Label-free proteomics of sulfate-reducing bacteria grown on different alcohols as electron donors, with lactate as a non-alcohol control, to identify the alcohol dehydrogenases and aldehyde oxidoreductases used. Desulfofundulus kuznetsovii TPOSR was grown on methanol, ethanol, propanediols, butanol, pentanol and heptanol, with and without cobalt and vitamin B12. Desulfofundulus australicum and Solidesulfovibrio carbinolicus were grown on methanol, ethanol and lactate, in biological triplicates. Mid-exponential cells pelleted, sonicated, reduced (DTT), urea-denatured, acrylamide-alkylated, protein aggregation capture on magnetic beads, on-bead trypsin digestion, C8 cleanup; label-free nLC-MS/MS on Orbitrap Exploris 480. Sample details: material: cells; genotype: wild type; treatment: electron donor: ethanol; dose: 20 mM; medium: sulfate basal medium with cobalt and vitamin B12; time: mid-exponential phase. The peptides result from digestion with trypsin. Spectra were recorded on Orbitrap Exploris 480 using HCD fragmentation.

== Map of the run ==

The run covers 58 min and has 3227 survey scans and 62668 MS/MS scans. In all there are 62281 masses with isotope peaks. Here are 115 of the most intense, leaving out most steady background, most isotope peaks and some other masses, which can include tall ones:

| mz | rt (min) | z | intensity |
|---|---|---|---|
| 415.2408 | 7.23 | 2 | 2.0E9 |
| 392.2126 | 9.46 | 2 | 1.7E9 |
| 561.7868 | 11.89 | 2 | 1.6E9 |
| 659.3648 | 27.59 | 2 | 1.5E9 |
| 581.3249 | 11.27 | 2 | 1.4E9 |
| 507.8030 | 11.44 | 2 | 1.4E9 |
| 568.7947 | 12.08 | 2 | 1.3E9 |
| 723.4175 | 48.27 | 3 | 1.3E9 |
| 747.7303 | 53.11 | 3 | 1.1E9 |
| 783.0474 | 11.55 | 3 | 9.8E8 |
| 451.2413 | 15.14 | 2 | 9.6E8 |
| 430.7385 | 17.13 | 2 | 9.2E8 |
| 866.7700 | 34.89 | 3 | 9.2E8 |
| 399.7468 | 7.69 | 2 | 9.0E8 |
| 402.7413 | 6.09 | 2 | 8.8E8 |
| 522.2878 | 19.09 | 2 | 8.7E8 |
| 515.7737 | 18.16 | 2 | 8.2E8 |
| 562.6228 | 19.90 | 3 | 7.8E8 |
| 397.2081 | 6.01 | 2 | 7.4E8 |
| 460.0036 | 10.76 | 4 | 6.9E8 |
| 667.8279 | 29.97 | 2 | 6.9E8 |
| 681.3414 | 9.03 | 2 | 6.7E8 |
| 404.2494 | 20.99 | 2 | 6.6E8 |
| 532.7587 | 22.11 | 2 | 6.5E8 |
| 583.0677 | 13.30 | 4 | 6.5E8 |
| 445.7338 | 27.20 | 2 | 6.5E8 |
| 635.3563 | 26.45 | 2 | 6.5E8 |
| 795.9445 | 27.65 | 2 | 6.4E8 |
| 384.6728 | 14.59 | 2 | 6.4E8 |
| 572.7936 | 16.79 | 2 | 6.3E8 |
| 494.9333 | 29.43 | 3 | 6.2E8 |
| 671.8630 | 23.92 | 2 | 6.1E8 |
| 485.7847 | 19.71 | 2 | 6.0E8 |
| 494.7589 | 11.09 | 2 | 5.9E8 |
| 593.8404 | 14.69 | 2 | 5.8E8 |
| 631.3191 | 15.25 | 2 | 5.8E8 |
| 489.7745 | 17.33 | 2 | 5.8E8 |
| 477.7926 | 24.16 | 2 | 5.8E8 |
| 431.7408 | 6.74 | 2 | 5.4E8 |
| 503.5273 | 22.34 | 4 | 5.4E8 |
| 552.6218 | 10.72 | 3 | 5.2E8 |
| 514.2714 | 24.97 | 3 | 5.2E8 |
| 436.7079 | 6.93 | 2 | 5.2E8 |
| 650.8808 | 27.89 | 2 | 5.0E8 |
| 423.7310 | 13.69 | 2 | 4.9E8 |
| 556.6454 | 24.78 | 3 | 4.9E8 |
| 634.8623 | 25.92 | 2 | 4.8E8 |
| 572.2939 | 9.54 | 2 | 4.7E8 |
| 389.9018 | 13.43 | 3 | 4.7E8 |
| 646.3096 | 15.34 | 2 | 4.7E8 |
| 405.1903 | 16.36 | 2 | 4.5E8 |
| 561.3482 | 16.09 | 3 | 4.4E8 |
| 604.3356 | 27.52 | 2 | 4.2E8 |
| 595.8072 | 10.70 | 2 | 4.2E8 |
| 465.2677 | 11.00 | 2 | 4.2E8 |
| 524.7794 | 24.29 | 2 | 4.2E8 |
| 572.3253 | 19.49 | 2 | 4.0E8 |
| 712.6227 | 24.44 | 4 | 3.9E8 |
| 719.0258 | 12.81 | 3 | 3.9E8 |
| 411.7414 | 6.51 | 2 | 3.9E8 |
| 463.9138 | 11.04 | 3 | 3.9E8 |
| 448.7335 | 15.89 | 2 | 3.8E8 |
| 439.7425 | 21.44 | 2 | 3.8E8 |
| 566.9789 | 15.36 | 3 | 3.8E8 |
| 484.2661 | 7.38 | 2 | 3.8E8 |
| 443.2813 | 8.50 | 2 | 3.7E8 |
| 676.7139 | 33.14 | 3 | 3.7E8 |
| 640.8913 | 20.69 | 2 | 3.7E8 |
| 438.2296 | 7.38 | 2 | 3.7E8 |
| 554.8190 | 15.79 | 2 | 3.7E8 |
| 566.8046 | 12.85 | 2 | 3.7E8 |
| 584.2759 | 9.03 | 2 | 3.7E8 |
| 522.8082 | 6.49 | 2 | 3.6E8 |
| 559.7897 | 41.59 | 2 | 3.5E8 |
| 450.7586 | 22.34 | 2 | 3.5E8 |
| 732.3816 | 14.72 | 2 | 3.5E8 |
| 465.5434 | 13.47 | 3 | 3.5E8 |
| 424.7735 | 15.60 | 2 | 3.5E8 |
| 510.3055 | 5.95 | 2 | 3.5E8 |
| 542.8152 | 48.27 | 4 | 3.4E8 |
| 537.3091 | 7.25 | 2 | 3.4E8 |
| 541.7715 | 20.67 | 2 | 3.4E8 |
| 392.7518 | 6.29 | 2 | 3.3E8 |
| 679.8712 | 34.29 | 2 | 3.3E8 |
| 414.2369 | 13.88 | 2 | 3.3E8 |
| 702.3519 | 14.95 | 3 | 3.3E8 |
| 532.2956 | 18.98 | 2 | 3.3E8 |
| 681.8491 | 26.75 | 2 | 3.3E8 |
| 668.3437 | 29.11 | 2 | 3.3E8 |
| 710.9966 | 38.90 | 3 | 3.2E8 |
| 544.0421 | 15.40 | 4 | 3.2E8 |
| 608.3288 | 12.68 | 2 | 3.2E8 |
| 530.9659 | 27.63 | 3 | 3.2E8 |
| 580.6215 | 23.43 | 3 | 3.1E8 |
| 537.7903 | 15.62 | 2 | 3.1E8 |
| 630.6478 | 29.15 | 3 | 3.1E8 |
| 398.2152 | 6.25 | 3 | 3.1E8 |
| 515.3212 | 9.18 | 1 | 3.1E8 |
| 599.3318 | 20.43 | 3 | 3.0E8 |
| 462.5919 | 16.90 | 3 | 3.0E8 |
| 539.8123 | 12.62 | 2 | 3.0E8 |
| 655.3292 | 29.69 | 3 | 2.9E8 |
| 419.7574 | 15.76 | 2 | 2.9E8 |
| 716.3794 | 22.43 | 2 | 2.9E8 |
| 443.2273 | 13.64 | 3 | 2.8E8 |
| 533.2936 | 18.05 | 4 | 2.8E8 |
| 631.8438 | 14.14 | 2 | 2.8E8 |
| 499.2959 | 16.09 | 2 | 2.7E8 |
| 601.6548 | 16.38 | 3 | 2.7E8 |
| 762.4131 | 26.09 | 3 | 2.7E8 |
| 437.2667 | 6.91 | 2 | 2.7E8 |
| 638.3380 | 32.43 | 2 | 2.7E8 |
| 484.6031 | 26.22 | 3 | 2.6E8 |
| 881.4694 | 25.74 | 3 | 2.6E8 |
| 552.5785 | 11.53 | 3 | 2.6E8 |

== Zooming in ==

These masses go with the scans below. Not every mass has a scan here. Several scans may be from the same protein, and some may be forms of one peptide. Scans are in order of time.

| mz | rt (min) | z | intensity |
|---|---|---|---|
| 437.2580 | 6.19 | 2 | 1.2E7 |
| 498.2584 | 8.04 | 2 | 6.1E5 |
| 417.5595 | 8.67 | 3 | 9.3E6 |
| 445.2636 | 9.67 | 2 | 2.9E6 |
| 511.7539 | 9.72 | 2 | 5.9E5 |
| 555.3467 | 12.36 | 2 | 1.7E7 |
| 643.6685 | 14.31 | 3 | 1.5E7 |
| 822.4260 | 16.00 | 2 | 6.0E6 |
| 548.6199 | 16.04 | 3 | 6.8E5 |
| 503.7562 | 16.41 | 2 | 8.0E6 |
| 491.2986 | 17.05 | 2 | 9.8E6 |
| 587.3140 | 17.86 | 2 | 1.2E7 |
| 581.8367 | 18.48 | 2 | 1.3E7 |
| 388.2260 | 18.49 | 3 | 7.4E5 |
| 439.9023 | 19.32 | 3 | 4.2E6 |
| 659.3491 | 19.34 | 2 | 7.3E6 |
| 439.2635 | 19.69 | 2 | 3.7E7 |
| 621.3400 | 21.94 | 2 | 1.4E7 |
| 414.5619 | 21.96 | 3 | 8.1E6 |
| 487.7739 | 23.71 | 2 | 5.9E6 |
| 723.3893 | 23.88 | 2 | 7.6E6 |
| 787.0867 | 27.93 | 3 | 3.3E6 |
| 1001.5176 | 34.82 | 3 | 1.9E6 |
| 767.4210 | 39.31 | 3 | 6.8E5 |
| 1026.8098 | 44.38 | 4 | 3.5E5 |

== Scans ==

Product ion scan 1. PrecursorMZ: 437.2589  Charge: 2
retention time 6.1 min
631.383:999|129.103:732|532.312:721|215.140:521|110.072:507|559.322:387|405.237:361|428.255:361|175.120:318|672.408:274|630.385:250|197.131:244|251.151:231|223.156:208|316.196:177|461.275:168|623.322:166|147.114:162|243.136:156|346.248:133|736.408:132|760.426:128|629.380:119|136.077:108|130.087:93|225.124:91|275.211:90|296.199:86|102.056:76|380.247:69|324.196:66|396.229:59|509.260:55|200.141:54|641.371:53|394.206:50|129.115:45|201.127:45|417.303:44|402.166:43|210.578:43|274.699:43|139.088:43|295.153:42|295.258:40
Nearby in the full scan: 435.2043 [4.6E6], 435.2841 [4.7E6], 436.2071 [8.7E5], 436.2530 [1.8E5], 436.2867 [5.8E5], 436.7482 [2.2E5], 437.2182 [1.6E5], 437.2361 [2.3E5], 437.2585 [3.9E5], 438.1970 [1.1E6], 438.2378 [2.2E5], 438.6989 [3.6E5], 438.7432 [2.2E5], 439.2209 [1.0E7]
Ions assigned: 102.056 [a1], 129.103 [y1-H2O], 130.087 [y1-NH3], 147.114 [y1], 200.141 [int(AK)], 215.140 [a2], 225.124 [b2-H2O], 243.136 [b2], 275.211 [y2], 316.196 [y6(2+)], 324.196 [b3-H2O], 346.248 [y3], 428.255 [parent-H2O(2+)], 461.275 [y4], 532.312 [y5], 631.383 [y6]
Leading candidate: ELVADAKK - 98%
Source protein: Carbamoyl phosphate synthase large chain (carB, A0A4P6HKI8, Solidesulfovibrio carbinolicus)

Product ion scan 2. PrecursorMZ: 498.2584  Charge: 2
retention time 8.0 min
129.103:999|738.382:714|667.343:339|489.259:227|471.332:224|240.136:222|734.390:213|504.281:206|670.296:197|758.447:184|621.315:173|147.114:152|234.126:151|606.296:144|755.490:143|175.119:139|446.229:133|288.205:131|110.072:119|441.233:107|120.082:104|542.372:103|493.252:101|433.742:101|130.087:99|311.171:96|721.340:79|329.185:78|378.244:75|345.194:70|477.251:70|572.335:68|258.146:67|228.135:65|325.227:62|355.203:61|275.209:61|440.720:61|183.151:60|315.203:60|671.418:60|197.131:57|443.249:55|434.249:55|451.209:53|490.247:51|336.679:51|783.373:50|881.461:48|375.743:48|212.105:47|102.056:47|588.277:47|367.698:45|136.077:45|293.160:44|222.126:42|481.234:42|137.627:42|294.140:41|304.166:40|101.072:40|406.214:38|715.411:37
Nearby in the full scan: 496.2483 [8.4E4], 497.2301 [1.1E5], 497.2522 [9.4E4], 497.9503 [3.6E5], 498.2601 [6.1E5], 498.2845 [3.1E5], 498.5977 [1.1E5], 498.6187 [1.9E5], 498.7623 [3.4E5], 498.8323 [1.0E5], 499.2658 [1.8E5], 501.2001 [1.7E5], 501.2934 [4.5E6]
Ions assigned: 101.072 [imm Q], 102.056 [imm E], 120.082 [imm F], 129.103 [y1-H2O], 130.087 [y1-NH3], 147.114 [y1], 234.126 [a2], 258.146 [y2-NH3], 367.698 [y6(2+)], 406.214 [y3], 441.233 [y7(2+)], 477.251 [y4], 606.296 [y5], 721.340 [b6], 734.390 [y6], 881.461 [y7]
Leading candidate: NFKEAMQK - 99%
Source protein: Carbamoyl phosphate synthase large chain (carB, A0A4P6HKI8, Solidesulfovibrio carbinolicus)

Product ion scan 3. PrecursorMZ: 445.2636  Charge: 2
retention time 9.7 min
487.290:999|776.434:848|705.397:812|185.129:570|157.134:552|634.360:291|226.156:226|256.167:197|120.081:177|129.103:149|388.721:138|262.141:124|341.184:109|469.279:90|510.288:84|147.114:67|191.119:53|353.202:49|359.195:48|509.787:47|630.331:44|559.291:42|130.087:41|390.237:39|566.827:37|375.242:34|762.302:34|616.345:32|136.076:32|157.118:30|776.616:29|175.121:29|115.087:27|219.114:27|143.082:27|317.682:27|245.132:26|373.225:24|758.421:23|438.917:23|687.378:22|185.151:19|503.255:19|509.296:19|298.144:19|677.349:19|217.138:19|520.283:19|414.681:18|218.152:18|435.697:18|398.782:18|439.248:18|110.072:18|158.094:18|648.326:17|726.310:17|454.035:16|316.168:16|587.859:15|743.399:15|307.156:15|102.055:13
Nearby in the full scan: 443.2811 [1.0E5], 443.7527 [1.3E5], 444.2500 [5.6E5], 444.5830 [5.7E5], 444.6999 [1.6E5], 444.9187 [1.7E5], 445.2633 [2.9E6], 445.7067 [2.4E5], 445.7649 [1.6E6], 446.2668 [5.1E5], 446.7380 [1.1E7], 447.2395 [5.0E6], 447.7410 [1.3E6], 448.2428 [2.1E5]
Ions assigned: 115.087 [int(AA-CO)], 120.081 [imm F], 129.103 [y1-H2O], 130.087 [y1-NH3], 143.082 [int(AA)], 147.114 [y1], 157.134 [a2], 185.129 [b2], 191.119 [int(AF-CO)], 219.114 [int(AF)], 226.156 [int(PK)], 245.132 [int(FP)], 256.167 [b3], 262.141 [y2], 316.168 [int(AFP)], 317.682 [y5(2+)], 341.184 [int(PKD)], 353.202 [y6(2+)], 373.225 [int(FPK)], 388.721 [y7(2+)], 390.237 [y3], 469.279 [y4-H2O], 487.290 [y4], 616.345 [y5-H2O], 634.360 [y5], 705.397 [y6], 758.421 [y7-H2O], 776.434 [y7]
Leading candidate: IAAFPKDK - 99%
Source protein: Carbamoyl phosphate synthase large chain (carB, A0A4P6HKI8, Solidesulfovibrio carbinolicus)

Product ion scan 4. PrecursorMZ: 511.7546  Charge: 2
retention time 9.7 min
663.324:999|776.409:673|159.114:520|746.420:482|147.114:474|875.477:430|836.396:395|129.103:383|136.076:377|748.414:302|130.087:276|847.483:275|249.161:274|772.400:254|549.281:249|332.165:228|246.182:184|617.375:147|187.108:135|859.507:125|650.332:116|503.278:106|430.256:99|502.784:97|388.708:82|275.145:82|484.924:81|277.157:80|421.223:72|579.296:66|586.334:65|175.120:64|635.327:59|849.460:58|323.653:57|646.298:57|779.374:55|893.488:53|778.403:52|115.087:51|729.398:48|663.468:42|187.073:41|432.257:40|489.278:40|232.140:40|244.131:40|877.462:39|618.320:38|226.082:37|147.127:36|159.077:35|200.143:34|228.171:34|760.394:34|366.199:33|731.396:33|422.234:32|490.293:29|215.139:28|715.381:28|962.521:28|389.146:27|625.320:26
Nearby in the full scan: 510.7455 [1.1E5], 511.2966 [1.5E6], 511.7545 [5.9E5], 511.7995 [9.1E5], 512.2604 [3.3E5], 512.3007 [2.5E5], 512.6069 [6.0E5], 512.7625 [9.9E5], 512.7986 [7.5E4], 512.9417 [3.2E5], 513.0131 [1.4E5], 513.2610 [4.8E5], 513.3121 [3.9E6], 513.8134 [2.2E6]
Ions assigned: 159.114 [a2], 175.120 [y1], 187.108 [b2], 232.140 [y2], 244.131 [b3], 432.257 [y4], 579.296 [y5], 586.334 [y6-CH4SO], 650.332 [y6], 715.381 [y7-CH4SO], 772.400 [y8-CH4SO], 779.374 [y7], 836.396 [y8]
Leading candidate: SVGEAM[+15.9949]SIGR - 99%
Source protein: Carbamoyl phosphate synthase large chain (carB, A0A4P6HKI8, Solidesulfovibrio carbinolicus)

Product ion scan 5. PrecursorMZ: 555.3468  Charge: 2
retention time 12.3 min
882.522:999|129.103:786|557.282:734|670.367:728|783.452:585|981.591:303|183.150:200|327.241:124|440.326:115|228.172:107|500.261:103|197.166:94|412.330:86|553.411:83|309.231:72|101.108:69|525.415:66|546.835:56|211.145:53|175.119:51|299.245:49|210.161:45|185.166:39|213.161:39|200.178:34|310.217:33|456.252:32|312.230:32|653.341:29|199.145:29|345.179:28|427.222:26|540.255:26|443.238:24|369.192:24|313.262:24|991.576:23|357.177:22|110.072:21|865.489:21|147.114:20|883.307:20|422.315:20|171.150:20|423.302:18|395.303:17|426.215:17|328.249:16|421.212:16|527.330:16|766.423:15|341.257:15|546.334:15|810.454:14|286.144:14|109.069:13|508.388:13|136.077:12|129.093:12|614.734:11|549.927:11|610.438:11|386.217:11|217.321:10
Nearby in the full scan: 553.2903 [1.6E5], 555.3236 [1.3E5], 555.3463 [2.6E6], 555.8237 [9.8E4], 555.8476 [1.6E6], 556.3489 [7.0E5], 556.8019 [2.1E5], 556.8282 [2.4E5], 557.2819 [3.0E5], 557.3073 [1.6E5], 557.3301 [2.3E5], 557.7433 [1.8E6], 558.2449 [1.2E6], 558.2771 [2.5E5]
Ions assigned: 101.108 [a1], 171.150 [int(VV-CO)], 175.119 [y1], 185.166 [int(VI-CO)], 199.145 [int(VV)], 200.178 [a2], 210.161 [b2-H2O], 211.145 [b2-NH3], 213.161 [int(VI)], 228.172 [b2], 299.245 [a3], 309.231 [b3-H2O], 310.217 [b3-NH3], 312.230 [int(VVI)], 327.241 [b3], 369.192 [y3-NH3], 386.217 [y3], 412.330 [a4], 422.315 [b4-H2O], 423.302 [b4-NH3], 426.215 [y4-NH3], 440.326 [b4], 443.238 [y4], 500.261 [y5], 525.415 [a5], 540.255 [y6-NH3], 546.835 [parent-NH3(2+)], 553.411 [b5], 557.282 [y6], 610.438 [b6], 653.341 [y7-NH3], 670.367 [y7], 766.423 [y8-NH3], 783.452 [y8], 865.489 [y9-NH3], 882.522 [y9], 981.591 [y10]
Leading candidate: KVVILGGGPNR - 99%
Source protein: Carbamoyl phosphate synthase large chain (carB, A0A4P6HKI8, Solidesulfovibrio carbinolicus)

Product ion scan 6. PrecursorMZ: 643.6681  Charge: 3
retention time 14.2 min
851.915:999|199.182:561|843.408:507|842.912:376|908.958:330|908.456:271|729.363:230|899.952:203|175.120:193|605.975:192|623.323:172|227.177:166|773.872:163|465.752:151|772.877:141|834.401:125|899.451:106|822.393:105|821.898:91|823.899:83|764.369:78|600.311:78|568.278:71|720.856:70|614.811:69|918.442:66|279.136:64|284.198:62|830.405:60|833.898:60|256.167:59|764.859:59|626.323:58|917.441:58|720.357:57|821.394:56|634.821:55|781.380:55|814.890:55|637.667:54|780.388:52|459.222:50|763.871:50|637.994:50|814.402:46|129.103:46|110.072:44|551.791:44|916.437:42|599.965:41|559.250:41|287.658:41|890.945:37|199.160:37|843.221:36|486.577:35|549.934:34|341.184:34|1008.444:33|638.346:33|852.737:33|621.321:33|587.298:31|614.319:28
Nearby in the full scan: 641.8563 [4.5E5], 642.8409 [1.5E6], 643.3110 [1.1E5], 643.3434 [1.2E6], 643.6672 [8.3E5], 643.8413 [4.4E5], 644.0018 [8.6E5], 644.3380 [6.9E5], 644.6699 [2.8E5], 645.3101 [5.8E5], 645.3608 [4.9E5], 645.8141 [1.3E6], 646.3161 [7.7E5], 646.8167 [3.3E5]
Ions assigned: 175.120 [y1], 199.182 [a2], 227.177 [b2], 284.198 [b3], 287.658 [y4(2+)], 465.752 [y7(2+)], 568.278 [y15(3+)], 605.975 [y16(3+)], 614.319 [y10-H2O(2+)], 614.811 [y10-NH3(2+)], 623.323 [y10(2+)], 637.667 [parent-H2O(3+)], 637.994 [parent-NH3(3+)], 720.357 [y12-H2O(2+)], 720.856 [y12-NH3(2+)], 729.363 [y12(2+)], 763.871 [y13-H2O(2+)], 764.369 [y13-NH3(2+)], 772.877 [y13(2+)], 814.402 [y14-H2O(2+)], 814.890 [y14-NH3(2+)], 842.912 [y15-H2O(2+)], 843.408 [y15-NH3(2+)], 851.915 [y15(2+)], 899.451 [y16-H2O(2+)], 899.952 [y16-H2O(2+) isotope], 908.456 [y16(2+)], 908.958 [y16(2+) isotope]
Leading candidate: ILGTSPDSIDRAENRER - 99%
Source protein: Carbamoyl phosphate synthase large chain (carB, A0A4P6HKI8, Solidesulfovibrio carbinolicus)

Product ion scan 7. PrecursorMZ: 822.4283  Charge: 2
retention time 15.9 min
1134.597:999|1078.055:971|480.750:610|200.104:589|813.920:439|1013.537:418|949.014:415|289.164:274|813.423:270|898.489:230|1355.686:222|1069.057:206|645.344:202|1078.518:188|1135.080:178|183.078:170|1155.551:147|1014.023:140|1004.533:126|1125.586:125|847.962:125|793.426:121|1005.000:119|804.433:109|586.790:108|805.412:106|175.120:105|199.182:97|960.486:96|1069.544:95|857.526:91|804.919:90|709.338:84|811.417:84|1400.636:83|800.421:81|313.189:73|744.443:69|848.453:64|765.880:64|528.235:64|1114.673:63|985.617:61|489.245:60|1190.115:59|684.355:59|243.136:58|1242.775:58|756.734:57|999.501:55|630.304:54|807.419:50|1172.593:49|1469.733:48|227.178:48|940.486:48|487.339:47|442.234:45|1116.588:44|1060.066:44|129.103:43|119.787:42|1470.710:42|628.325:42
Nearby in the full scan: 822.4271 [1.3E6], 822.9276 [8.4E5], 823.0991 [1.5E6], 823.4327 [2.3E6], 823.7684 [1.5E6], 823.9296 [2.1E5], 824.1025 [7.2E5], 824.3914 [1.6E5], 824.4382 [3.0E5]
Compared with scan 6, this peptide measures about 285.14 Da lighter. Shared peaks include scan 6's b2 and y1. Moved by the same mass, divided by the ion's charge: that scan's y10(2+) to 480.750 (y8(2+) here), y12(2+) to 586.790 (y10(2+) here), y13(2+) to 630.304 (y11(2+) here), y15(2+) to 709.338 (y13(2+) here), y16(2+) to 765.880 (y14(2+) here).
Ions assigned: 175.120 [y1], 199.182 [a2], 227.178 [b2], 289.164 [y2], 480.750 [y8(2+)], 489.245 [y4], 528.235 [int(PDSID)], 586.790 [y10(2+)], 628.325 [y5-NH3], 630.304 [y11(2+)], 645.344 [y5], 684.355 [b7], 709.338 [y13(2+)], 765.880 [y14(2+)], 813.423 [parent-H2O(2+)], 813.920 [parent-NH3(2+)], 960.486 [y8], 999.501 [b10], 1155.551 [y10-NH3], 1355.686 [b13], 1400.636 [y13-NH3], 1469.733 [b14]
Leading candidate: ILGTSPDSIDRAENR - 99%
Source protein: Carbamoyl phosphate synthase large chain (carB, A0A4P6HKI8, Solidesulfovibrio carbinolicus)

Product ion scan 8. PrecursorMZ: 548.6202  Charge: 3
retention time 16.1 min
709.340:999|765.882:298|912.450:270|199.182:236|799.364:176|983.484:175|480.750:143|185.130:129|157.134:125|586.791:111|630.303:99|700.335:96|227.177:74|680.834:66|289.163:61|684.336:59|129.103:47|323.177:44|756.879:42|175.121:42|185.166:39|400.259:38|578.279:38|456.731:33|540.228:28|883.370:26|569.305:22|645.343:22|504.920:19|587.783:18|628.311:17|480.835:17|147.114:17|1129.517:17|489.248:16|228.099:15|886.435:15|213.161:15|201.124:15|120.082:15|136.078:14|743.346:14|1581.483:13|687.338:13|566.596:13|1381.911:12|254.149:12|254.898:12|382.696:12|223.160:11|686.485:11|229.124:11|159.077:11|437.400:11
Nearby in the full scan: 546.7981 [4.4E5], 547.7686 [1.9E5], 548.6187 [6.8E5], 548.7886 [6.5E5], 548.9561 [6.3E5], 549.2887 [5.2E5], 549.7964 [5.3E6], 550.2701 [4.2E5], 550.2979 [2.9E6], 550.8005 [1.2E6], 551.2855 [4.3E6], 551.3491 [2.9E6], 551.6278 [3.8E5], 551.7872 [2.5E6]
The same neutral mass as scan 7, in a different charge state and at about the same time. Recurring here: scan 7's y2, y4, y5, y8(2+), y10(2+), y11(2+), y13(2+) and y14(2+).
Ions assigned: 159.077 [int(GT)], 175.121 [y1], 199.182 [a2], 201.124 [int(SI)], 227.177 [b2], 289.163 [y2], 323.177 [y5(2+)], 480.750 [y8(2+)], 489.248 [y4], 569.305 [b11-H2O(2+)], 578.279 [y10-NH3(2+)], 586.791 [y10(2+)], 628.311 [y5-NH3], 630.303 [y11(2+)], 645.343 [y5], 680.834 [y12(2+)], 684.336 [int(PDSIDR)], 700.335 [y13-H2O(2+)], 709.340 [y13(2+)], 743.346 [y6-NH3], 756.879 [y14-H2O(2+)], 765.882 [y14(2+)]
Leading candidate: ILGTSPDSIDRAENR - 99%
Source protein: Carbamoyl phosphate synthase large chain (carB, A0A4P6HKI8, Solidesulfovibrio carbinolicus)

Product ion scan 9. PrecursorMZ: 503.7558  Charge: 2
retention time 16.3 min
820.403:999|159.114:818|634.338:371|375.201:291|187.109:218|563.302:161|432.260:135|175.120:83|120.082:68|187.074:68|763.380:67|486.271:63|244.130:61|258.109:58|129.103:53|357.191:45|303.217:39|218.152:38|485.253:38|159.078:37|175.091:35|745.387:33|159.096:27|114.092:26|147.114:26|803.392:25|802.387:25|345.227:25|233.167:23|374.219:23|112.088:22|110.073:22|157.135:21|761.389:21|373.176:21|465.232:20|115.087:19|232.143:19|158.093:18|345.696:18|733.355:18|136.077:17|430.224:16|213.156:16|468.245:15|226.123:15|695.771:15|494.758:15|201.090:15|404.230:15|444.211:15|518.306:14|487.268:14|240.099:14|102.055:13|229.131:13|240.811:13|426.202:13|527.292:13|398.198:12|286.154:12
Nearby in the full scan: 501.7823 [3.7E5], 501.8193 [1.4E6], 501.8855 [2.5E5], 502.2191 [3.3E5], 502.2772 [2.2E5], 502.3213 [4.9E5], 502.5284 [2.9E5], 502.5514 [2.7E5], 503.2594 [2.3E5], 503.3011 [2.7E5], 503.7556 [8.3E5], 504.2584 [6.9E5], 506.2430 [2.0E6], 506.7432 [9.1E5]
Relative to scan 4, the neutral mass is about 16.00 Da lighter. The peaks in common include scan 4's b2, b3, y1, y2 and y4. Moved by the same mass: scan 4's y5 to 563.302, y6 to 634.338, y7 to 763.380, y8 to 820.403.
Ions assigned: 102.055 [imm E], 112.088 [imm R-NH3], 158.093 [y1-NH3], 159.078 [int(GE-CO)], 159.114 [a2], 175.120 [y1], 187.074 [int(GE)], 187.109 [b2], 201.090 [int(EA)], 226.123 [b3-H2O], 232.143 [y2], 240.099 [int(GEA-H2O)], 244.130 [b3], 258.109 [int(GEA)], 345.227 [y3], 373.176 [b4], 426.202 [b5-H2O], 432.260 [y4], 444.211 [b5], 563.302 [y5], 634.338 [y6], 763.380 [y7], 802.387 [y8-H2O], 803.392 [y8-H2O isotope], 820.403 [y8]
Leading candidate: SVGEAMSIGR - 99%
Source protein: Carbamoyl phosphate synthase large chain (carB, A0A4P6HKI8, Solidesulfovibrio carbinolicus)

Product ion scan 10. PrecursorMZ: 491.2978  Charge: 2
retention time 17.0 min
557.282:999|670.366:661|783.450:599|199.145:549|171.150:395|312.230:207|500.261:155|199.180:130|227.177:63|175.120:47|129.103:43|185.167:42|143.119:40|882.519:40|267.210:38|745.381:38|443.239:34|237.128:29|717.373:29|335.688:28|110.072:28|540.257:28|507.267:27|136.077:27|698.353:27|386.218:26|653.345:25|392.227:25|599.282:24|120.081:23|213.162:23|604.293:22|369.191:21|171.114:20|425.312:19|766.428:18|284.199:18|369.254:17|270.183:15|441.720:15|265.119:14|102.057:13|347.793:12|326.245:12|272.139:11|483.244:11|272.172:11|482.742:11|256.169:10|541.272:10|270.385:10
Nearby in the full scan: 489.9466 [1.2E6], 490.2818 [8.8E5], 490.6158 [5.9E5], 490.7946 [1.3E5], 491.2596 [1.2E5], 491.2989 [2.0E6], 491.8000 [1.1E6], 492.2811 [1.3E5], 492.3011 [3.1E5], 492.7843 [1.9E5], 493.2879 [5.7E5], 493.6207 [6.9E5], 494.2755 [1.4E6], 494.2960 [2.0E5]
Against scan 5, the neutral mass is about 128.10 Da lighter. Shared peaks include scan 5's y1, y3, y4, y5, y6, y7, y8 and y9. Moved by the same mass: scan 5's b3 to 199.145 (b2 here), b4 to 312.230 (b3 here), b5 to 425.312 (b4 here).
Ions assigned: 143.119 [int(LG-CO)], 171.114 [int(LG)], 171.150 [a2], 175.120 [y1], 185.167 [int(VI-CO)], 199.145 [b2], 199.180 [int(IL-CO)], 213.162 [int(VI)], 227.177 [int(IL)], 272.139 [y2-NH3], 284.199 [int(ILG)], 312.230 [b3], 326.245 [int(VIL)], 335.688 [y7(2+)], 369.191 [y3-NH3], 386.218 [y3], 392.227 [y8(2+)], 425.312 [b4], 443.239 [y4], 500.261 [y5], 540.257 [y6-NH3], 557.282 [y6], 653.345 [y7-NH3], 670.366 [y7], 766.428 [y8-NH3], 783.450 [y8], 882.519 [y9]
Leading candidate: VVILGGGPNR - 99%
Source protein: Carbamoyl phosphate synthase large chain (carB, A0A4P6HKI8, Solidesulfovibrio carbinolicus)

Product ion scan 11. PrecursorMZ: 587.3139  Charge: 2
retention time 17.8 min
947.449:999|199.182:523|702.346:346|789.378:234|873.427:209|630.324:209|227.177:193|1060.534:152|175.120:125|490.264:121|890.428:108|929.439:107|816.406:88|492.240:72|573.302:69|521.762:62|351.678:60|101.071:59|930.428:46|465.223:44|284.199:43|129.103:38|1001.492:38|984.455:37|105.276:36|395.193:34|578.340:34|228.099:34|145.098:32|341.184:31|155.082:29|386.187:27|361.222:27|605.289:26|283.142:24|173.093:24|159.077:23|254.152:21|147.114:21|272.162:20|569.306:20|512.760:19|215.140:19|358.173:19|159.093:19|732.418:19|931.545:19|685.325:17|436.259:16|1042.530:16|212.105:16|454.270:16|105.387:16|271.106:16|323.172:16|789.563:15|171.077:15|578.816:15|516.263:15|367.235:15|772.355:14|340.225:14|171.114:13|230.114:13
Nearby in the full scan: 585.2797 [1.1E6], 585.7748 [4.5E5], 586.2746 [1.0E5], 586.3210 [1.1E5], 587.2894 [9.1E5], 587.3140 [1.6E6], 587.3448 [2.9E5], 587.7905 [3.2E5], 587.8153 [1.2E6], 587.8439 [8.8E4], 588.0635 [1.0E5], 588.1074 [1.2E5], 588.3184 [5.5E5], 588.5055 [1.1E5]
Relative to scan 8, the neutral mass is about 470.23 Da lighter. The peaks in common include that scan's b2 and y1. Moved by the same mass, divided by the ion's charge: that scan's y10(2+) to 351.678 (y6(2+) here), y11(2+) to 395.193 (y7(2+) here).
Ions assigned: 159.077 [int(GT)], 171.114 [int(LG)], 175.120 [y1], 199.182 [a2], 227.177 [b2], 254.152 [int(LGT-H2O)], 272.162 [int(LGT)], 284.199 [b3], 351.678 [y6(2+)], 367.235 [b4-H2O], 386.187 [y7-H2O(2+)], 395.193 [y7(2+)], 454.270 [b5-H2O], 465.223 [y9-H2O(2+)], 490.264 [y4], 521.762 [y10-H2O(2+)], 605.289 [y5], 685.325 [y6-NH3], 702.346 [y6], 772.355 [y7-NH3], 789.378 [y7], 890.428 [y8], 929.439 [y9-H2O], 930.428 [y9-NH3], 947.449 [y9], 1042.530 [y10-H2O], 1060.534 [y10]
Leading candidate: ILGTSPDSIDR - 99%
Source protein: Carbamoyl phosphate synthase large chain (carB, A0A4P6HKI8, Solidesulfovibrio carbinolicus)
Probably mixed in: ATQGWGPDSVR [z=2] - 173.093 [b2], 358.173 [b4], 361.222 [y3], 573.302 [y5], 630.324 [y6], 816.406 [y7], 873.427 [y8], 1001.492 [y9]

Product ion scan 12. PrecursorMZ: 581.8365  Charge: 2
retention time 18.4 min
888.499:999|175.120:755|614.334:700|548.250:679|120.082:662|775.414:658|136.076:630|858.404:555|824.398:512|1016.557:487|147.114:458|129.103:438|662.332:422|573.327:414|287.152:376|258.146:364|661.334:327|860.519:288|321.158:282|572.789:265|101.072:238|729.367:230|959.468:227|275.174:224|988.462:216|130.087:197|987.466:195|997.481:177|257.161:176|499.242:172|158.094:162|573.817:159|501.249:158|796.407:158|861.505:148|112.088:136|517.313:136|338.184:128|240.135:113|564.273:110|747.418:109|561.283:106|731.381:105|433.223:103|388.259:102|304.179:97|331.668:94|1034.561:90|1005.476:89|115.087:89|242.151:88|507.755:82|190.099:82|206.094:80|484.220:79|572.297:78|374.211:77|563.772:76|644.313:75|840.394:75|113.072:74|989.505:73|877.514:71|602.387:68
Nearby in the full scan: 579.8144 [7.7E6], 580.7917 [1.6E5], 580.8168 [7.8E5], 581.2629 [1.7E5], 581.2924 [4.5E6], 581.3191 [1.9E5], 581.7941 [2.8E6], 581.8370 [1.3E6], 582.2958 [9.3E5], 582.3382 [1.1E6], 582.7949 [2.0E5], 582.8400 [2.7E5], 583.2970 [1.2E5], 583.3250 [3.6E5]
Ions assigned: 101.072 [imm Q], 112.088 [imm R-NH3], 120.082 [imm F], 129.103 [y1-H2O], 130.087 [y1-NH3], 147.114 [y1], 257.161 [y2-H2O], 258.146 [y2-NH3], 275.174 [y2], 331.668 [b5(2+)], 388.259 [y3], 433.223 [b3], 517.313 [y8(2+)], 561.283 [b4], 573.327 [parent-NH3(2+)], 602.387 [y5], 644.313 [b5-H2O], 662.332 [b5], 747.418 [a6], 775.414 [b6], 877.514 [y7], 888.499 [b7], 1016.557 [b8]
Leading candidate: ERFQTLLQK - 99%
Source protein: Carbamoyl phosphate synthase large chain (carB, A0A4P6HKI8, Solidesulfovibrio carbinolicus)
Probably mixed in: FREDLYYR [z=2] - 175.120 [y1], 304.179 [b2], 338.184 [y2], 501.249 [y3], 548.250 [b4], 614.334 [y4], 661.334 [b5], 824.398 [b6], 858.404 [y6], 987.466 [b7]

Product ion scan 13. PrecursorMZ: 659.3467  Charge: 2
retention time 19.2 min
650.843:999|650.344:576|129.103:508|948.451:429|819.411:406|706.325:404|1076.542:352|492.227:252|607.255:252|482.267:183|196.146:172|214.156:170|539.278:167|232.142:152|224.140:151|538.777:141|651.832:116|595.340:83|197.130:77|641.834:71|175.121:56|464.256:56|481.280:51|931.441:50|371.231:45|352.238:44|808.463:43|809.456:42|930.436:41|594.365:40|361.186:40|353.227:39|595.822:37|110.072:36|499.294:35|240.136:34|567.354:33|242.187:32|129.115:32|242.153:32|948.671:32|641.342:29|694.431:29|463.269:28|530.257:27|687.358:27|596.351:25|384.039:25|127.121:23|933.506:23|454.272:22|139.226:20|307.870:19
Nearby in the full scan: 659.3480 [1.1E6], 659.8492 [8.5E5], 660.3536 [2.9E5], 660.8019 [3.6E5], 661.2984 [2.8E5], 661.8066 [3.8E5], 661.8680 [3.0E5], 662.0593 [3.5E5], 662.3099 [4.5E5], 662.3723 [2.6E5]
Ions assigned: 129.115 [imm R], 175.121 [y1], 214.156 [a2], 224.140 [b2-H2O], 232.142 [y2], 242.153 [b2], 242.187 [int(LK)], 352.238 [b3-H2O], 361.186 [y3], 371.231 [int(LKE)], 481.280 [b4-H2O], 482.267 [b4-NH3], 492.227 [y4], 499.294 [b4], 530.257 [y9-NH3(2+)], 538.777 [y9(2+)], 539.278 [y9(2+) isotope], 594.365 [b5-H2O], 607.255 [y5], 650.344 [parent-H2O(2+)], 650.843 [parent-NH3(2+)], 706.325 [y6], 808.463 [b7-H2O], 809.456 [b7-NH3], 819.411 [y7], 930.436 [y8-H2O], 948.451 [y8], 1076.542 [y9]
Leading candidate: QLKEIVDMEGR - 99%
Source protein: Carbamoyl phosphate synthase large chain (carB, A0A4P6HKI8, Solidesulfovibrio carbinolicus)

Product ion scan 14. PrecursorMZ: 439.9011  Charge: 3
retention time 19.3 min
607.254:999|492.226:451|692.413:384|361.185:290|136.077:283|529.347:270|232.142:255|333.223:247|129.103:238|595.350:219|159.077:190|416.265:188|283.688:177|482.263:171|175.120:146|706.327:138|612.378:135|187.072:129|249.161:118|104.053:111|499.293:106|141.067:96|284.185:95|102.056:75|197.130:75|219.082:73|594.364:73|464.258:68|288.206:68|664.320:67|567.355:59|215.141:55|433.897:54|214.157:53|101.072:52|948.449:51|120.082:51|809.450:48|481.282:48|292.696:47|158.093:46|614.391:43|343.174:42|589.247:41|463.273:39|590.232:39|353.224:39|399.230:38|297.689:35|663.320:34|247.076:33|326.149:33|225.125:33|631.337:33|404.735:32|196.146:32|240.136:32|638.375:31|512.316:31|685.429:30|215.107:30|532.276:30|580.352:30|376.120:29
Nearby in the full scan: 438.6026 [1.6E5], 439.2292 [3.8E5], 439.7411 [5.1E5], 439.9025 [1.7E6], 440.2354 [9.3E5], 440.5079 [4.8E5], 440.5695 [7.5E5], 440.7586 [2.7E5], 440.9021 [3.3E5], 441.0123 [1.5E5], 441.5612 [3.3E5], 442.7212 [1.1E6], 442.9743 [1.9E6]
Same neutral mass as scan 13, at another charge and at about the same time. Recurring here: scan 13's b4, y1, y2, y3, y4, y5, y6 and y8.
Ions assigned: 101.072 [a1], 102.056 [imm E], 104.053 [imm M], 158.093 [y1-NH3], 159.077 [int(EG-CO)], 175.120 [y1], 187.072 [int(EG)], 214.157 [a2], 219.082 [int(DM-CO)], 225.125 [b2-NH3], 232.142 [y2], 247.076 [int(DM)], 297.689 [b5-H2O(2+)], 343.174 [y3-H2O], 353.224 [b3-NH3], 361.185 [y3], 376.120 [int(DME)], 404.735 [b7-H2O(2+)], 433.897 [parent-H2O(3+)], 481.282 [b4-H2O], 482.263 [b4-NH3], 492.226 [y4], 499.293 [b4], 589.247 [y5-H2O], 590.232 [y5-NH3], 594.364 [b5-H2O], 595.350 [b5-NH3], 607.254 [y5], 612.378 [b5], 706.327 [y6], 809.450 [b7-NH3], 948.449 [y8]
Leading candidate: QLKEIVDMEGR - 99%
Source protein: Carbamoyl phosphate synthase large chain (carB, A0A4P6HKI8, Solidesulfovibrio carbinolicus)

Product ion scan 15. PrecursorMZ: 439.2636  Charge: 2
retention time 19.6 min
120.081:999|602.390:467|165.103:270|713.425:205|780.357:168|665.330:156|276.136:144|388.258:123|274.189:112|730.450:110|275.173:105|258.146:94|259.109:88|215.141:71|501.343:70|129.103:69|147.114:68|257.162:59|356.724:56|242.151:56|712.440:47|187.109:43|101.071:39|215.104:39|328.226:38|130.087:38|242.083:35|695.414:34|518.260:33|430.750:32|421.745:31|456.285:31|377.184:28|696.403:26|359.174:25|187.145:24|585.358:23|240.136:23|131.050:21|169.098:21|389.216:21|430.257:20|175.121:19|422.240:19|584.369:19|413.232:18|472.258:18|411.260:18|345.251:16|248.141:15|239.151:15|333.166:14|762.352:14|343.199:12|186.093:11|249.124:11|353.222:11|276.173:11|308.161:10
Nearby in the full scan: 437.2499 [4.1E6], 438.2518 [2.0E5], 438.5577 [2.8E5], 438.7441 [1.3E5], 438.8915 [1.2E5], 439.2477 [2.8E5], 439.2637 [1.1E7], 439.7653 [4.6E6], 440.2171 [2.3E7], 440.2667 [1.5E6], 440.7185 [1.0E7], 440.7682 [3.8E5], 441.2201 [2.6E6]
Compared with scan 12, this peptide measures about 285.15 Da lighter. The peaks in common include that scan's y1, y2, y3 and y5. Shifted by that mass: scan 12's b4 to 276.136 (b2 here), b5 to 377.184 (b3 here).
Ions assigned: 101.071 [imm Q], 120.081 [imm F], 129.103 [y1-H2O], 130.087 [y1-NH3], 147.114 [y1], 187.145 [int(TL-CO)], 215.141 [int(TL)], 242.151 [int(LQ)], 248.141 [a2], 257.162 [y2-H2O], 258.146 [y2-NH3], 259.109 [b2-NH3], 275.173 [y2], 276.136 [b2], 328.226 [int(TLL)], 343.199 [int(QTL)], 356.724 [y6-H2O(2+)], 359.174 [b3-H2O], 377.184 [b3], 388.258 [y3], 430.257 [parent-H2O(2+)], 430.750 [parent-NH3(2+)], 456.285 [int(QTLL)], 472.258 [b4-H2O], 501.343 [y4], 585.358 [y5-NH3], 602.390 [y5], 712.440 [y6-H2O], 713.425 [y6-NH3], 730.450 [y6]
Leading candidate: FQTLLQK - 99%
Source protein: Carbamoyl phosphate synthase large chain (carB, A0A4P6HKI8, Solidesulfovibrio carbinolicus)
Probably mixed in: VDFEDVR [z=2] - 175.121 [y1], 215.104 [b2], 274.189 [y2], 389.216 [y3], 518.260 [y4], 665.330 [y5], 780.357 [y6]

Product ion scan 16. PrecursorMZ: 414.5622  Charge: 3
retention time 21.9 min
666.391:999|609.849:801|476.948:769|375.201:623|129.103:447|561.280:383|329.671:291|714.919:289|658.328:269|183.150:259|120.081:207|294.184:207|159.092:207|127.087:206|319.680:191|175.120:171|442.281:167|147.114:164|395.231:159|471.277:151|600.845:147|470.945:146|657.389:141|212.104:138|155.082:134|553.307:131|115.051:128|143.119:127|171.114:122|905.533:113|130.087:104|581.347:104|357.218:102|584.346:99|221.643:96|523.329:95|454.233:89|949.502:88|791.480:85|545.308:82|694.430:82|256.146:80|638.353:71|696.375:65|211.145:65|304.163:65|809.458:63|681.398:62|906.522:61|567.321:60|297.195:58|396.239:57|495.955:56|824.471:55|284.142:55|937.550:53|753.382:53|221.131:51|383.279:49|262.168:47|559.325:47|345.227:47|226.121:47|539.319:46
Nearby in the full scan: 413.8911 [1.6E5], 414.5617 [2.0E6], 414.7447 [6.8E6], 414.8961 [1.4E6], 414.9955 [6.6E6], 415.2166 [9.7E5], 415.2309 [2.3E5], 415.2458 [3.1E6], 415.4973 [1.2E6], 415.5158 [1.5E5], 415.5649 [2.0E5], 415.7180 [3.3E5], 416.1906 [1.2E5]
Ions assigned: 159.092 [imm W], 175.120 [y1], 304.163 [y2], 329.671 [y5(2+)], 357.218 [b3], 375.201 [y3], 561.280 [y4], 567.321 [b5-NH3], 584.346 [b5], 658.328 [y5], 681.398 [b6]
Leading candidate: LKDLNPWAER - 99%
Source protein: Carbamoyl phosphate synthase large chain (carB, A0A4P6HKI8, Solidesulfovibrio carbinolicus)
Probably mixed in: LGGPLLRPVDDKTFK [z=4] - 147.114 [y1], 171.114 [b2], 294.184 [y2], 395.231 [y3], 523.329 [y4], 638.353 [y5], 753.382 [y6], 949.502 [y8]

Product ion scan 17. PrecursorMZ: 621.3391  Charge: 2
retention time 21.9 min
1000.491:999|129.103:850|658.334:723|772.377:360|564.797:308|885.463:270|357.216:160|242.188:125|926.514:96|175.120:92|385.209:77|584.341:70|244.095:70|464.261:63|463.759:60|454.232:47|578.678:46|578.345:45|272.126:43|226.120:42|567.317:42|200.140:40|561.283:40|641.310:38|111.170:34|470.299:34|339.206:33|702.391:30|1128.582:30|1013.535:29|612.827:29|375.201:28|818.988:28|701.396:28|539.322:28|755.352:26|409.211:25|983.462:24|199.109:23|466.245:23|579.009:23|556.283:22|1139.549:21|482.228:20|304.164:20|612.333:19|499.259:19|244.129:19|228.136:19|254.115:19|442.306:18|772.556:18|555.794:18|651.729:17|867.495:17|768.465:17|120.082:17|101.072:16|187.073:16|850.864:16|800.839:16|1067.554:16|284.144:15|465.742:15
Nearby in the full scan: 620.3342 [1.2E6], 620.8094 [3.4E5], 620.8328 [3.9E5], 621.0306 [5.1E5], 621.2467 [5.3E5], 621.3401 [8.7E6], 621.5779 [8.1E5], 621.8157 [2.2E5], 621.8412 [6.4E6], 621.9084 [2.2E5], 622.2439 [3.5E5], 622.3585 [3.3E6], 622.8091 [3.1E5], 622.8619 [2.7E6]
The same neutral mass as scan 16, at another charge and at about the same time. The peaks in common include scan 16's b3, b5, y1, y2, y3, y4 and y5.
Ions assigned: 175.120 [y1], 200.140 [int(LN-CO)], 228.136 [int(LN)], 242.188 [b2], 244.129 [int(KD)], 304.164 [y2], 339.206 [b3-H2O], 357.216 [b3], 375.201 [y3], 442.306 [a4], 470.299 [b4], 555.794 [y9-H2O(2+)], 556.283 [y9-NH3(2+)], 561.283 [y4], 564.797 [y9(2+)], 567.317 [b5-NH3], 584.341 [b5], 612.333 [parent-H2O(2+)], 612.827 [parent-NH3(2+)], 641.310 [y5-NH3], 658.334 [y5], 755.352 [y6-NH3], 772.377 [y6], 885.463 [y7], 983.462 [y8-NH3], 1000.491 [y8], 1067.554 [b9], 1128.582 [y9]
Leading candidate: LKDLNPWAER - 99%
Source protein: Carbamoyl phosphate synthase large chain (carB, A0A4P6HKI8, Solidesulfovibrio carbinolicus)

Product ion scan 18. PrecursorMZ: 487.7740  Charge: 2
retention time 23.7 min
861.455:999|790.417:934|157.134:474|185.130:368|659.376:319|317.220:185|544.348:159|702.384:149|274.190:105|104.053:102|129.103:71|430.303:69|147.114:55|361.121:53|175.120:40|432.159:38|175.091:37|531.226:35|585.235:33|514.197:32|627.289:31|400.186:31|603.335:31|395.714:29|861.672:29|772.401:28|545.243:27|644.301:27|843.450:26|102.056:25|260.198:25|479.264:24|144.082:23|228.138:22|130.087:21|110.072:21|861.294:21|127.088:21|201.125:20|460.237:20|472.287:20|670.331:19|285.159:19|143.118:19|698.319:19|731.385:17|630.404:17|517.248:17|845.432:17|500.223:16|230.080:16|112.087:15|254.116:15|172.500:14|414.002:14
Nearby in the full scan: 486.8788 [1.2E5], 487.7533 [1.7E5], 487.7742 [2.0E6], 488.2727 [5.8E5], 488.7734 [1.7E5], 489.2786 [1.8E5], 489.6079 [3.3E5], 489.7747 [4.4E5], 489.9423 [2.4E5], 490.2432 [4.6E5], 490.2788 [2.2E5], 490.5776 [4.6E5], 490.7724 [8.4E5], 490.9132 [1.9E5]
Ions assigned: 104.053 [imm M], 129.103 [y1-H2O], 130.087 [y1-NH3], 147.114 [y1], 157.134 [a2], 185.130 [b2], 230.080 [int(DN)], 260.198 [y2], 285.159 [int(NIG)], 317.220 [y3], 361.121 [int(MDN)], 395.714 [y7(2+)], 400.186 [int(DNIG)], 430.303 [y4], 432.159 [int(AMDN)], 479.264 [parent-NH3(2+)], 517.248 [a5], 544.348 [y5], 545.243 [b5], 659.376 [y6], 698.319 [b7-NH3], 772.401 [y7-H2O], 790.417 [y7], 843.450 [y8-H2O], 861.455 [y8]
Leading candidate: IAMDNIGLK - 99%
Source protein: Carbamoyl phosphate synthase large chain (carB, A0A4P6HKI8, Solidesulfovibrio carbinolicus)

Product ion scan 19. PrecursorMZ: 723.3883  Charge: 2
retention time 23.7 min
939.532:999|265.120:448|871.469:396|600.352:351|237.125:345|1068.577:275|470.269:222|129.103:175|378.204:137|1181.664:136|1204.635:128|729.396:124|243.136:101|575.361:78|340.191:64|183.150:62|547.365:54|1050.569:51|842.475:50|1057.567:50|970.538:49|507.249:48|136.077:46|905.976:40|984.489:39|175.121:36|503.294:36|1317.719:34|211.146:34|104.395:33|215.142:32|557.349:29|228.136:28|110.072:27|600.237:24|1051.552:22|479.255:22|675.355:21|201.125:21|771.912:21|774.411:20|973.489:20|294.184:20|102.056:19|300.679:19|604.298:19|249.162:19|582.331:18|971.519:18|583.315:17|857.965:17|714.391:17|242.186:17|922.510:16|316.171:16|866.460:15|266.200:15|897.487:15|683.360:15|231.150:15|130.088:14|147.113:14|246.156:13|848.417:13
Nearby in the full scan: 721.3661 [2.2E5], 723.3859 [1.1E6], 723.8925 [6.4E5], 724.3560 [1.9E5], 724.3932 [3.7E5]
Ions assigned: 102.056 [imm E], 136.077 [imm Y], 175.121 [y1], 183.150 [int(PI-CO)], 201.125 [int(TV)], 211.146 [int(PI)], 215.142 [int(IE-CO)], 237.125 [a2], 243.136 [int(IE)], 246.156 [y2], 265.120 [b2], 300.679 [y6(2+)], 340.191 [int(IEP)], 378.204 [b3], 470.269 [y9(2+)], 479.255 [a4], 503.294 [y5], 507.249 [b4], 582.331 [y6-H2O], 583.315 [y6-NH3], 600.352 [y6], 604.298 [b5], 714.391 [parent-H2O(2+)], 729.396 [y7], 842.475 [y8], 922.510 [y9-NH3], 939.532 [y9], 1050.569 [y10-H2O], 1051.552 [y10-NH3], 1068.577 [y10], 1181.664 [y11]
Leading candidate: TYIEPIEPGTVAR - 99%
Source protein: Carbamoyl phosphate synthase large chain (carB, A0A4P6HKI8, Solidesulfovibrio carbinolicus)

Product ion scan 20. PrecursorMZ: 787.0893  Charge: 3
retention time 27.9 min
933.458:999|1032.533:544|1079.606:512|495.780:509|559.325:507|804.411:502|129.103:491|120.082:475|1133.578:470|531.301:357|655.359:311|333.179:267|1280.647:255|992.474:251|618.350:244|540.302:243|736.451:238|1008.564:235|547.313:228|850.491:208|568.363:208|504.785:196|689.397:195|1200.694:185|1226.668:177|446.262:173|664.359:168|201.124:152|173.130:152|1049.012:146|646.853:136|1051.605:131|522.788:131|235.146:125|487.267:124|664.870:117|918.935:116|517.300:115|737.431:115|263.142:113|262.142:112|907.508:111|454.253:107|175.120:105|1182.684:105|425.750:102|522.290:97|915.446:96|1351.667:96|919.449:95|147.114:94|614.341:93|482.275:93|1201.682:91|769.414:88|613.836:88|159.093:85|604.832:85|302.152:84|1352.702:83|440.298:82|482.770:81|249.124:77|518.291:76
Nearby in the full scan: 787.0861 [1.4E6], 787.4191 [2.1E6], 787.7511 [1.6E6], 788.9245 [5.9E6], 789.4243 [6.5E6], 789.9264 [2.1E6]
Ions assigned: 120.082 [imm F], 129.103 [y1-H2O], 147.114 [y1], 173.130 [int(TV-CO)], 201.124 [int(TV)], 249.124 [int(FT)], 262.142 [y2], 333.179 [y3], 425.750 [b8(2+)], 440.298 [b4], 446.262 [y4], 454.253 [b9(2+)], 495.780 [b10-H2O(2+)], 504.785 [b10(2+)], 531.301 [b11-H2O(2+)], 540.302 [b11(2+)], 547.313 [y5], 568.363 [b5], 604.832 [b12-H2O(2+)], 613.836 [b12(2+)], 614.341 [b12(2+) isotope], 618.350 [y6], 655.359 [b13-H2O(2+)], 664.359 [b13(2+)], 736.451 [b7], 769.414 [b15-H2O(2+)], 804.411 [y8], 850.491 [b8], 907.508 [b9], 915.446 [y9-H2O], 933.458 [y9], 1008.564 [b10], 1032.533 [y10], 1051.605 [a11], 1079.606 [b11], 1133.578 [y11], 1226.668 [b12], 1280.647 [y12], 1351.667 [y13]
Leading candidate: LGLRQPANGTAFTVEDAATIADK - 99%
Source protein: Carbamoyl phosphate synthase large chain (carB, A0A4P6HKI8, Solidesulfovibrio carbinolicus)

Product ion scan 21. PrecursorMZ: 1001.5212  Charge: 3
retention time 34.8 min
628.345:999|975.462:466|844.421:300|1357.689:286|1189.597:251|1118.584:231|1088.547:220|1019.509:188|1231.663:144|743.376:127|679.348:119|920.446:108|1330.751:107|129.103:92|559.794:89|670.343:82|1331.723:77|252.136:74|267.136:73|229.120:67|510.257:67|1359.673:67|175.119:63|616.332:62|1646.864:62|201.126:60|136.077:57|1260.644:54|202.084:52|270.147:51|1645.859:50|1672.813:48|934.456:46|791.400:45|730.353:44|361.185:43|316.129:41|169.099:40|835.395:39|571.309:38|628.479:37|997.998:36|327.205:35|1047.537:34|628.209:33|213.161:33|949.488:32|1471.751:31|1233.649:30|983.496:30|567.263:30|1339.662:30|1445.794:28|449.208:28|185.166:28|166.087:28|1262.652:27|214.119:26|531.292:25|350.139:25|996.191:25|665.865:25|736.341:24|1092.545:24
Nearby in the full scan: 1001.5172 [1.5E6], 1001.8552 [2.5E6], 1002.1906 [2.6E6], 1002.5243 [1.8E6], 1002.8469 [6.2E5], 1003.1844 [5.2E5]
Ions assigned: 136.077 [imm Y], 169.099 [int(PA)], 175.119 [y1], 185.166 [int(VL-CO)], 201.126 [int(EV-CO)], 202.084 [int(NS)], 213.161 [int(VL)], 214.119 [int(VN)], 229.120 [int(EV)], 252.136 [int(PAT-H2O)], 270.147 [int(PAT)], 316.129 [int(NSN)], 327.205 [int(LVN)], 350.139 [int(EGY)], 361.185 [y3], 449.208 [int(GYEV)], 510.257 [b9(2+)], 531.292 [y5], 559.794 [b10(2+)], 571.309 [b5], 616.332 [b11(2+)], 628.345 [y6], 665.865 [b12(2+)], 670.343 [y13-H2O(2+)], 679.348 [y13(2+)], 743.376 [y7], 791.400 [b7], 844.421 [y8], 920.446 [b8], 934.456 [y18-NH3(2+)], 949.488 [b18-NH3(2+)], 975.462 [y9], 1019.509 [b9], 1088.547 [y10], 1118.584 [b10], 1189.597 [y11], 1231.663 [b11], 1260.644 [y12], 1330.751 [b12], 1339.662 [y13-H2O], 1357.689 [y13], 1471.751 [y14], 1645.859 [b15], 1646.864 [b15 isotope], 1672.813 [y16]
Leading candidate: ALKEEGYEVVLVNSNPATIMTDPGLADR - 99%
Source protein: Carbamoyl phosphate synthase large chain (carB, A0A4P6HKI8, Solidesulfovibrio carbinolicus)

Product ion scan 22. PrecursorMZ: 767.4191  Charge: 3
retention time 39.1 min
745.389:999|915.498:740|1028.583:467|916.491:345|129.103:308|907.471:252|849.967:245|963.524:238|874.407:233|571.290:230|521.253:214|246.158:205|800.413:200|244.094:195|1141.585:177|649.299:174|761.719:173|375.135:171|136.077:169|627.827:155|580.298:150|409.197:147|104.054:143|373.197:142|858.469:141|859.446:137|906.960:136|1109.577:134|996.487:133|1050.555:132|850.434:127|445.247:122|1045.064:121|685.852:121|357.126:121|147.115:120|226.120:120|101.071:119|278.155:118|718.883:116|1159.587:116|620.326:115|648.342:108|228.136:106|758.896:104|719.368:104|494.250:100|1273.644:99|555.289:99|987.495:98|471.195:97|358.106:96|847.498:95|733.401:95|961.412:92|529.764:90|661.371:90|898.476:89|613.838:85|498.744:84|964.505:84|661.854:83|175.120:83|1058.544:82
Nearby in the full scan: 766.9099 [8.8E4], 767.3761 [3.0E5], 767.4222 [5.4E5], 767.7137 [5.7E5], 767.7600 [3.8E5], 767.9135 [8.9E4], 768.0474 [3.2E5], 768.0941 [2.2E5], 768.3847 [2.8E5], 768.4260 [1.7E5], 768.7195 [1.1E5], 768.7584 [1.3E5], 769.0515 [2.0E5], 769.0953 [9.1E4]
Ions assigned: 101.071 [imm Q], 175.120 [y1], 226.120 [b2-NH3], 246.158 [y2], 373.197 [y7(2+)], 494.250 [b9(2+)], 521.253 [b10-NH3(2+)], 529.764 [b10(2+)], 571.290 [b11-H2O(2+)], 580.298 [b11(2+)], 627.827 [b12-H2O(2+)], 648.342 [y6], 649.299 [b6], 745.389 [y7], 858.469 [y8], 874.407 [b8], 898.476 [y9-NH3], 915.498 [y9], 987.495 [b9], 1028.583 [y10], 1058.544 [b10], 1141.585 [b11-H2O], 1159.587 [b11]
Leading candidate: KNGFSDPQLATILGLPSSLDAR - 99%
Source protein: Carbamoyl phosphate synthase large chain (carB, A0A4P6HKI8, Solidesulfovibrio carbinolicus)

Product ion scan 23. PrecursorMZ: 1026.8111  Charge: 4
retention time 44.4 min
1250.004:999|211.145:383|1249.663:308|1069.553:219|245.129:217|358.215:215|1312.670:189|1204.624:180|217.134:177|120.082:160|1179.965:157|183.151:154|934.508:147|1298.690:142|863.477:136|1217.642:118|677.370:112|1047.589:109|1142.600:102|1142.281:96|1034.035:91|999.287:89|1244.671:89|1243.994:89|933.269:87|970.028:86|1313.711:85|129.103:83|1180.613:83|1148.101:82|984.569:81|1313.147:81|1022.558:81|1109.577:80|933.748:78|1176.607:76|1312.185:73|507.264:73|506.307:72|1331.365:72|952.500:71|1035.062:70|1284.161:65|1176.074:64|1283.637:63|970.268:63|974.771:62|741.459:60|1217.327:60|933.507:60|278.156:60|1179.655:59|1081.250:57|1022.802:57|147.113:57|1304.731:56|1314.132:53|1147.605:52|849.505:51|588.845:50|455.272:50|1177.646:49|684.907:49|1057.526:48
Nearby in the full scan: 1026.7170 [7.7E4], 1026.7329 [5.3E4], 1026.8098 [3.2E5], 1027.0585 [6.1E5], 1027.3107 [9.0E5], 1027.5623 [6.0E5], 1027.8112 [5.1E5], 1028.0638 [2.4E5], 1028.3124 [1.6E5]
Ions assigned: 120.082 [imm F], 129.103 [y1-H2O], 147.113 [y1], 183.151 [a2], 211.145 [b2], 245.129 [y5-H2O(2+)], 278.156 [y2], 358.215 [b3], 455.272 [b4], 507.264 [y5], 677.370 [y7], 684.907 [b12(2+)], 741.459 [b13(2+)], 863.477 [y9], 934.508 [y10], 952.500 [y18(2+)], 1022.558 [parent-NH3(4+)], 1022.802 [parent-NH3(4+) isotope], 1034.035 [y19(2+)], 1047.589 [y11], 1069.553 [y20(2+)], 1081.250 [b31(3+)], 1147.605 [y22(2+)], 1148.101 [y22(2+) isotope], 1204.624 [y24(2+)], 1217.327 [y36(3+)], 1249.663 [y37(3+)], 1250.004 [y37(3+) isotope], 1283.637 [y26(2+)], 1298.690 [y38(3+)], 1304.731 [y13], 1312.185 [y27(2+)]
Leading candidate: IPFPIIVRPAYTLGGTGGGVAYNQEDLEKIASVGLAASMK - 90%
Source protein: Carbamoyl phosphate synthase large chain (carB, A0A4P6HKI8, Solidesulfovibrio carbinolicus)

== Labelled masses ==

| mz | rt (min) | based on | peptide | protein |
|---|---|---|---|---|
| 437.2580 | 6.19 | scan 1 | ELVADAKK | carB |
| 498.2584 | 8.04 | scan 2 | NFKEAMQK | carB |
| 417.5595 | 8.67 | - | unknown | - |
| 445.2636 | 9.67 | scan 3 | IAAFPKDK | carB |
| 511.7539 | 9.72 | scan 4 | SVGEAM[+15.9949]SIGR | carB |
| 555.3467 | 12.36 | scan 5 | KVVILGGGPNR | carB |
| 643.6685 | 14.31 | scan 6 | ILGTSPDSIDRAENRER | carB |
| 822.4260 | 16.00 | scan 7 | ILGTSPDSIDRAENR | carB |
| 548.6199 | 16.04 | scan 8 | ILGTSPDSIDRAENR | carB |
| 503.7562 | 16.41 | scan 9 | SVGEAMSIGR | carB |
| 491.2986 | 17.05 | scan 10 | VVILGGGPNR | carB |
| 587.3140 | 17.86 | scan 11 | ILGTSPDSIDR | carB |
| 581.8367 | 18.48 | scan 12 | ERFQTLLQK | carB |
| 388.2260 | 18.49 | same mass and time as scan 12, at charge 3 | ERFQTLLQK | carB |
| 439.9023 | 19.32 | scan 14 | QLKEIVDMEGR | carB |
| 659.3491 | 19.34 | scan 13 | QLKEIVDMEGR | carB |
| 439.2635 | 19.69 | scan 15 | FQTLLQK | carB |
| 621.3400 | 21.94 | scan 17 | LKDLNPWAER | carB |
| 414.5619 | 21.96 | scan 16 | LKDLNPWAER | carB |
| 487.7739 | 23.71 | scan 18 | IAMDNIGLK | carB |
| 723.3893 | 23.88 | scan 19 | TYIEPIEPGTVAR | carB |
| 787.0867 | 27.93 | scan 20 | LGLRQPANGTAFTVEDAATIADK | carB |
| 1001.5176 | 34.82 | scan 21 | ALKEEGYEVVLVNSNPATIMTDPGLADR | carB |
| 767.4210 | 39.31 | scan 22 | KNGFSDPQLATILGLPSSLDAR | carB |
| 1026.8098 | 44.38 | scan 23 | IPFPIIVRPAYTLGGTGGGVAYNQEDLEKIASVGLAASMK | carB |

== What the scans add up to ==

- Scans 1, 2, 3, 4, 5, 6, 7, 8, 9, 10, 11, 12, 13, 14, 15, 16, 17, 18, 19, 20, 21, 22 and 23: 19 peptides of Carbamoyl phosphate synthase large chain (carB, A0A4P6HKI8, Solidesulfovibrio carbinolicus). These scans cover residues 36-76, 134-142, 162-201, 379-396, 463-481, 491-519, 565-575, 665-711 and 878-887 of its 1078 residues.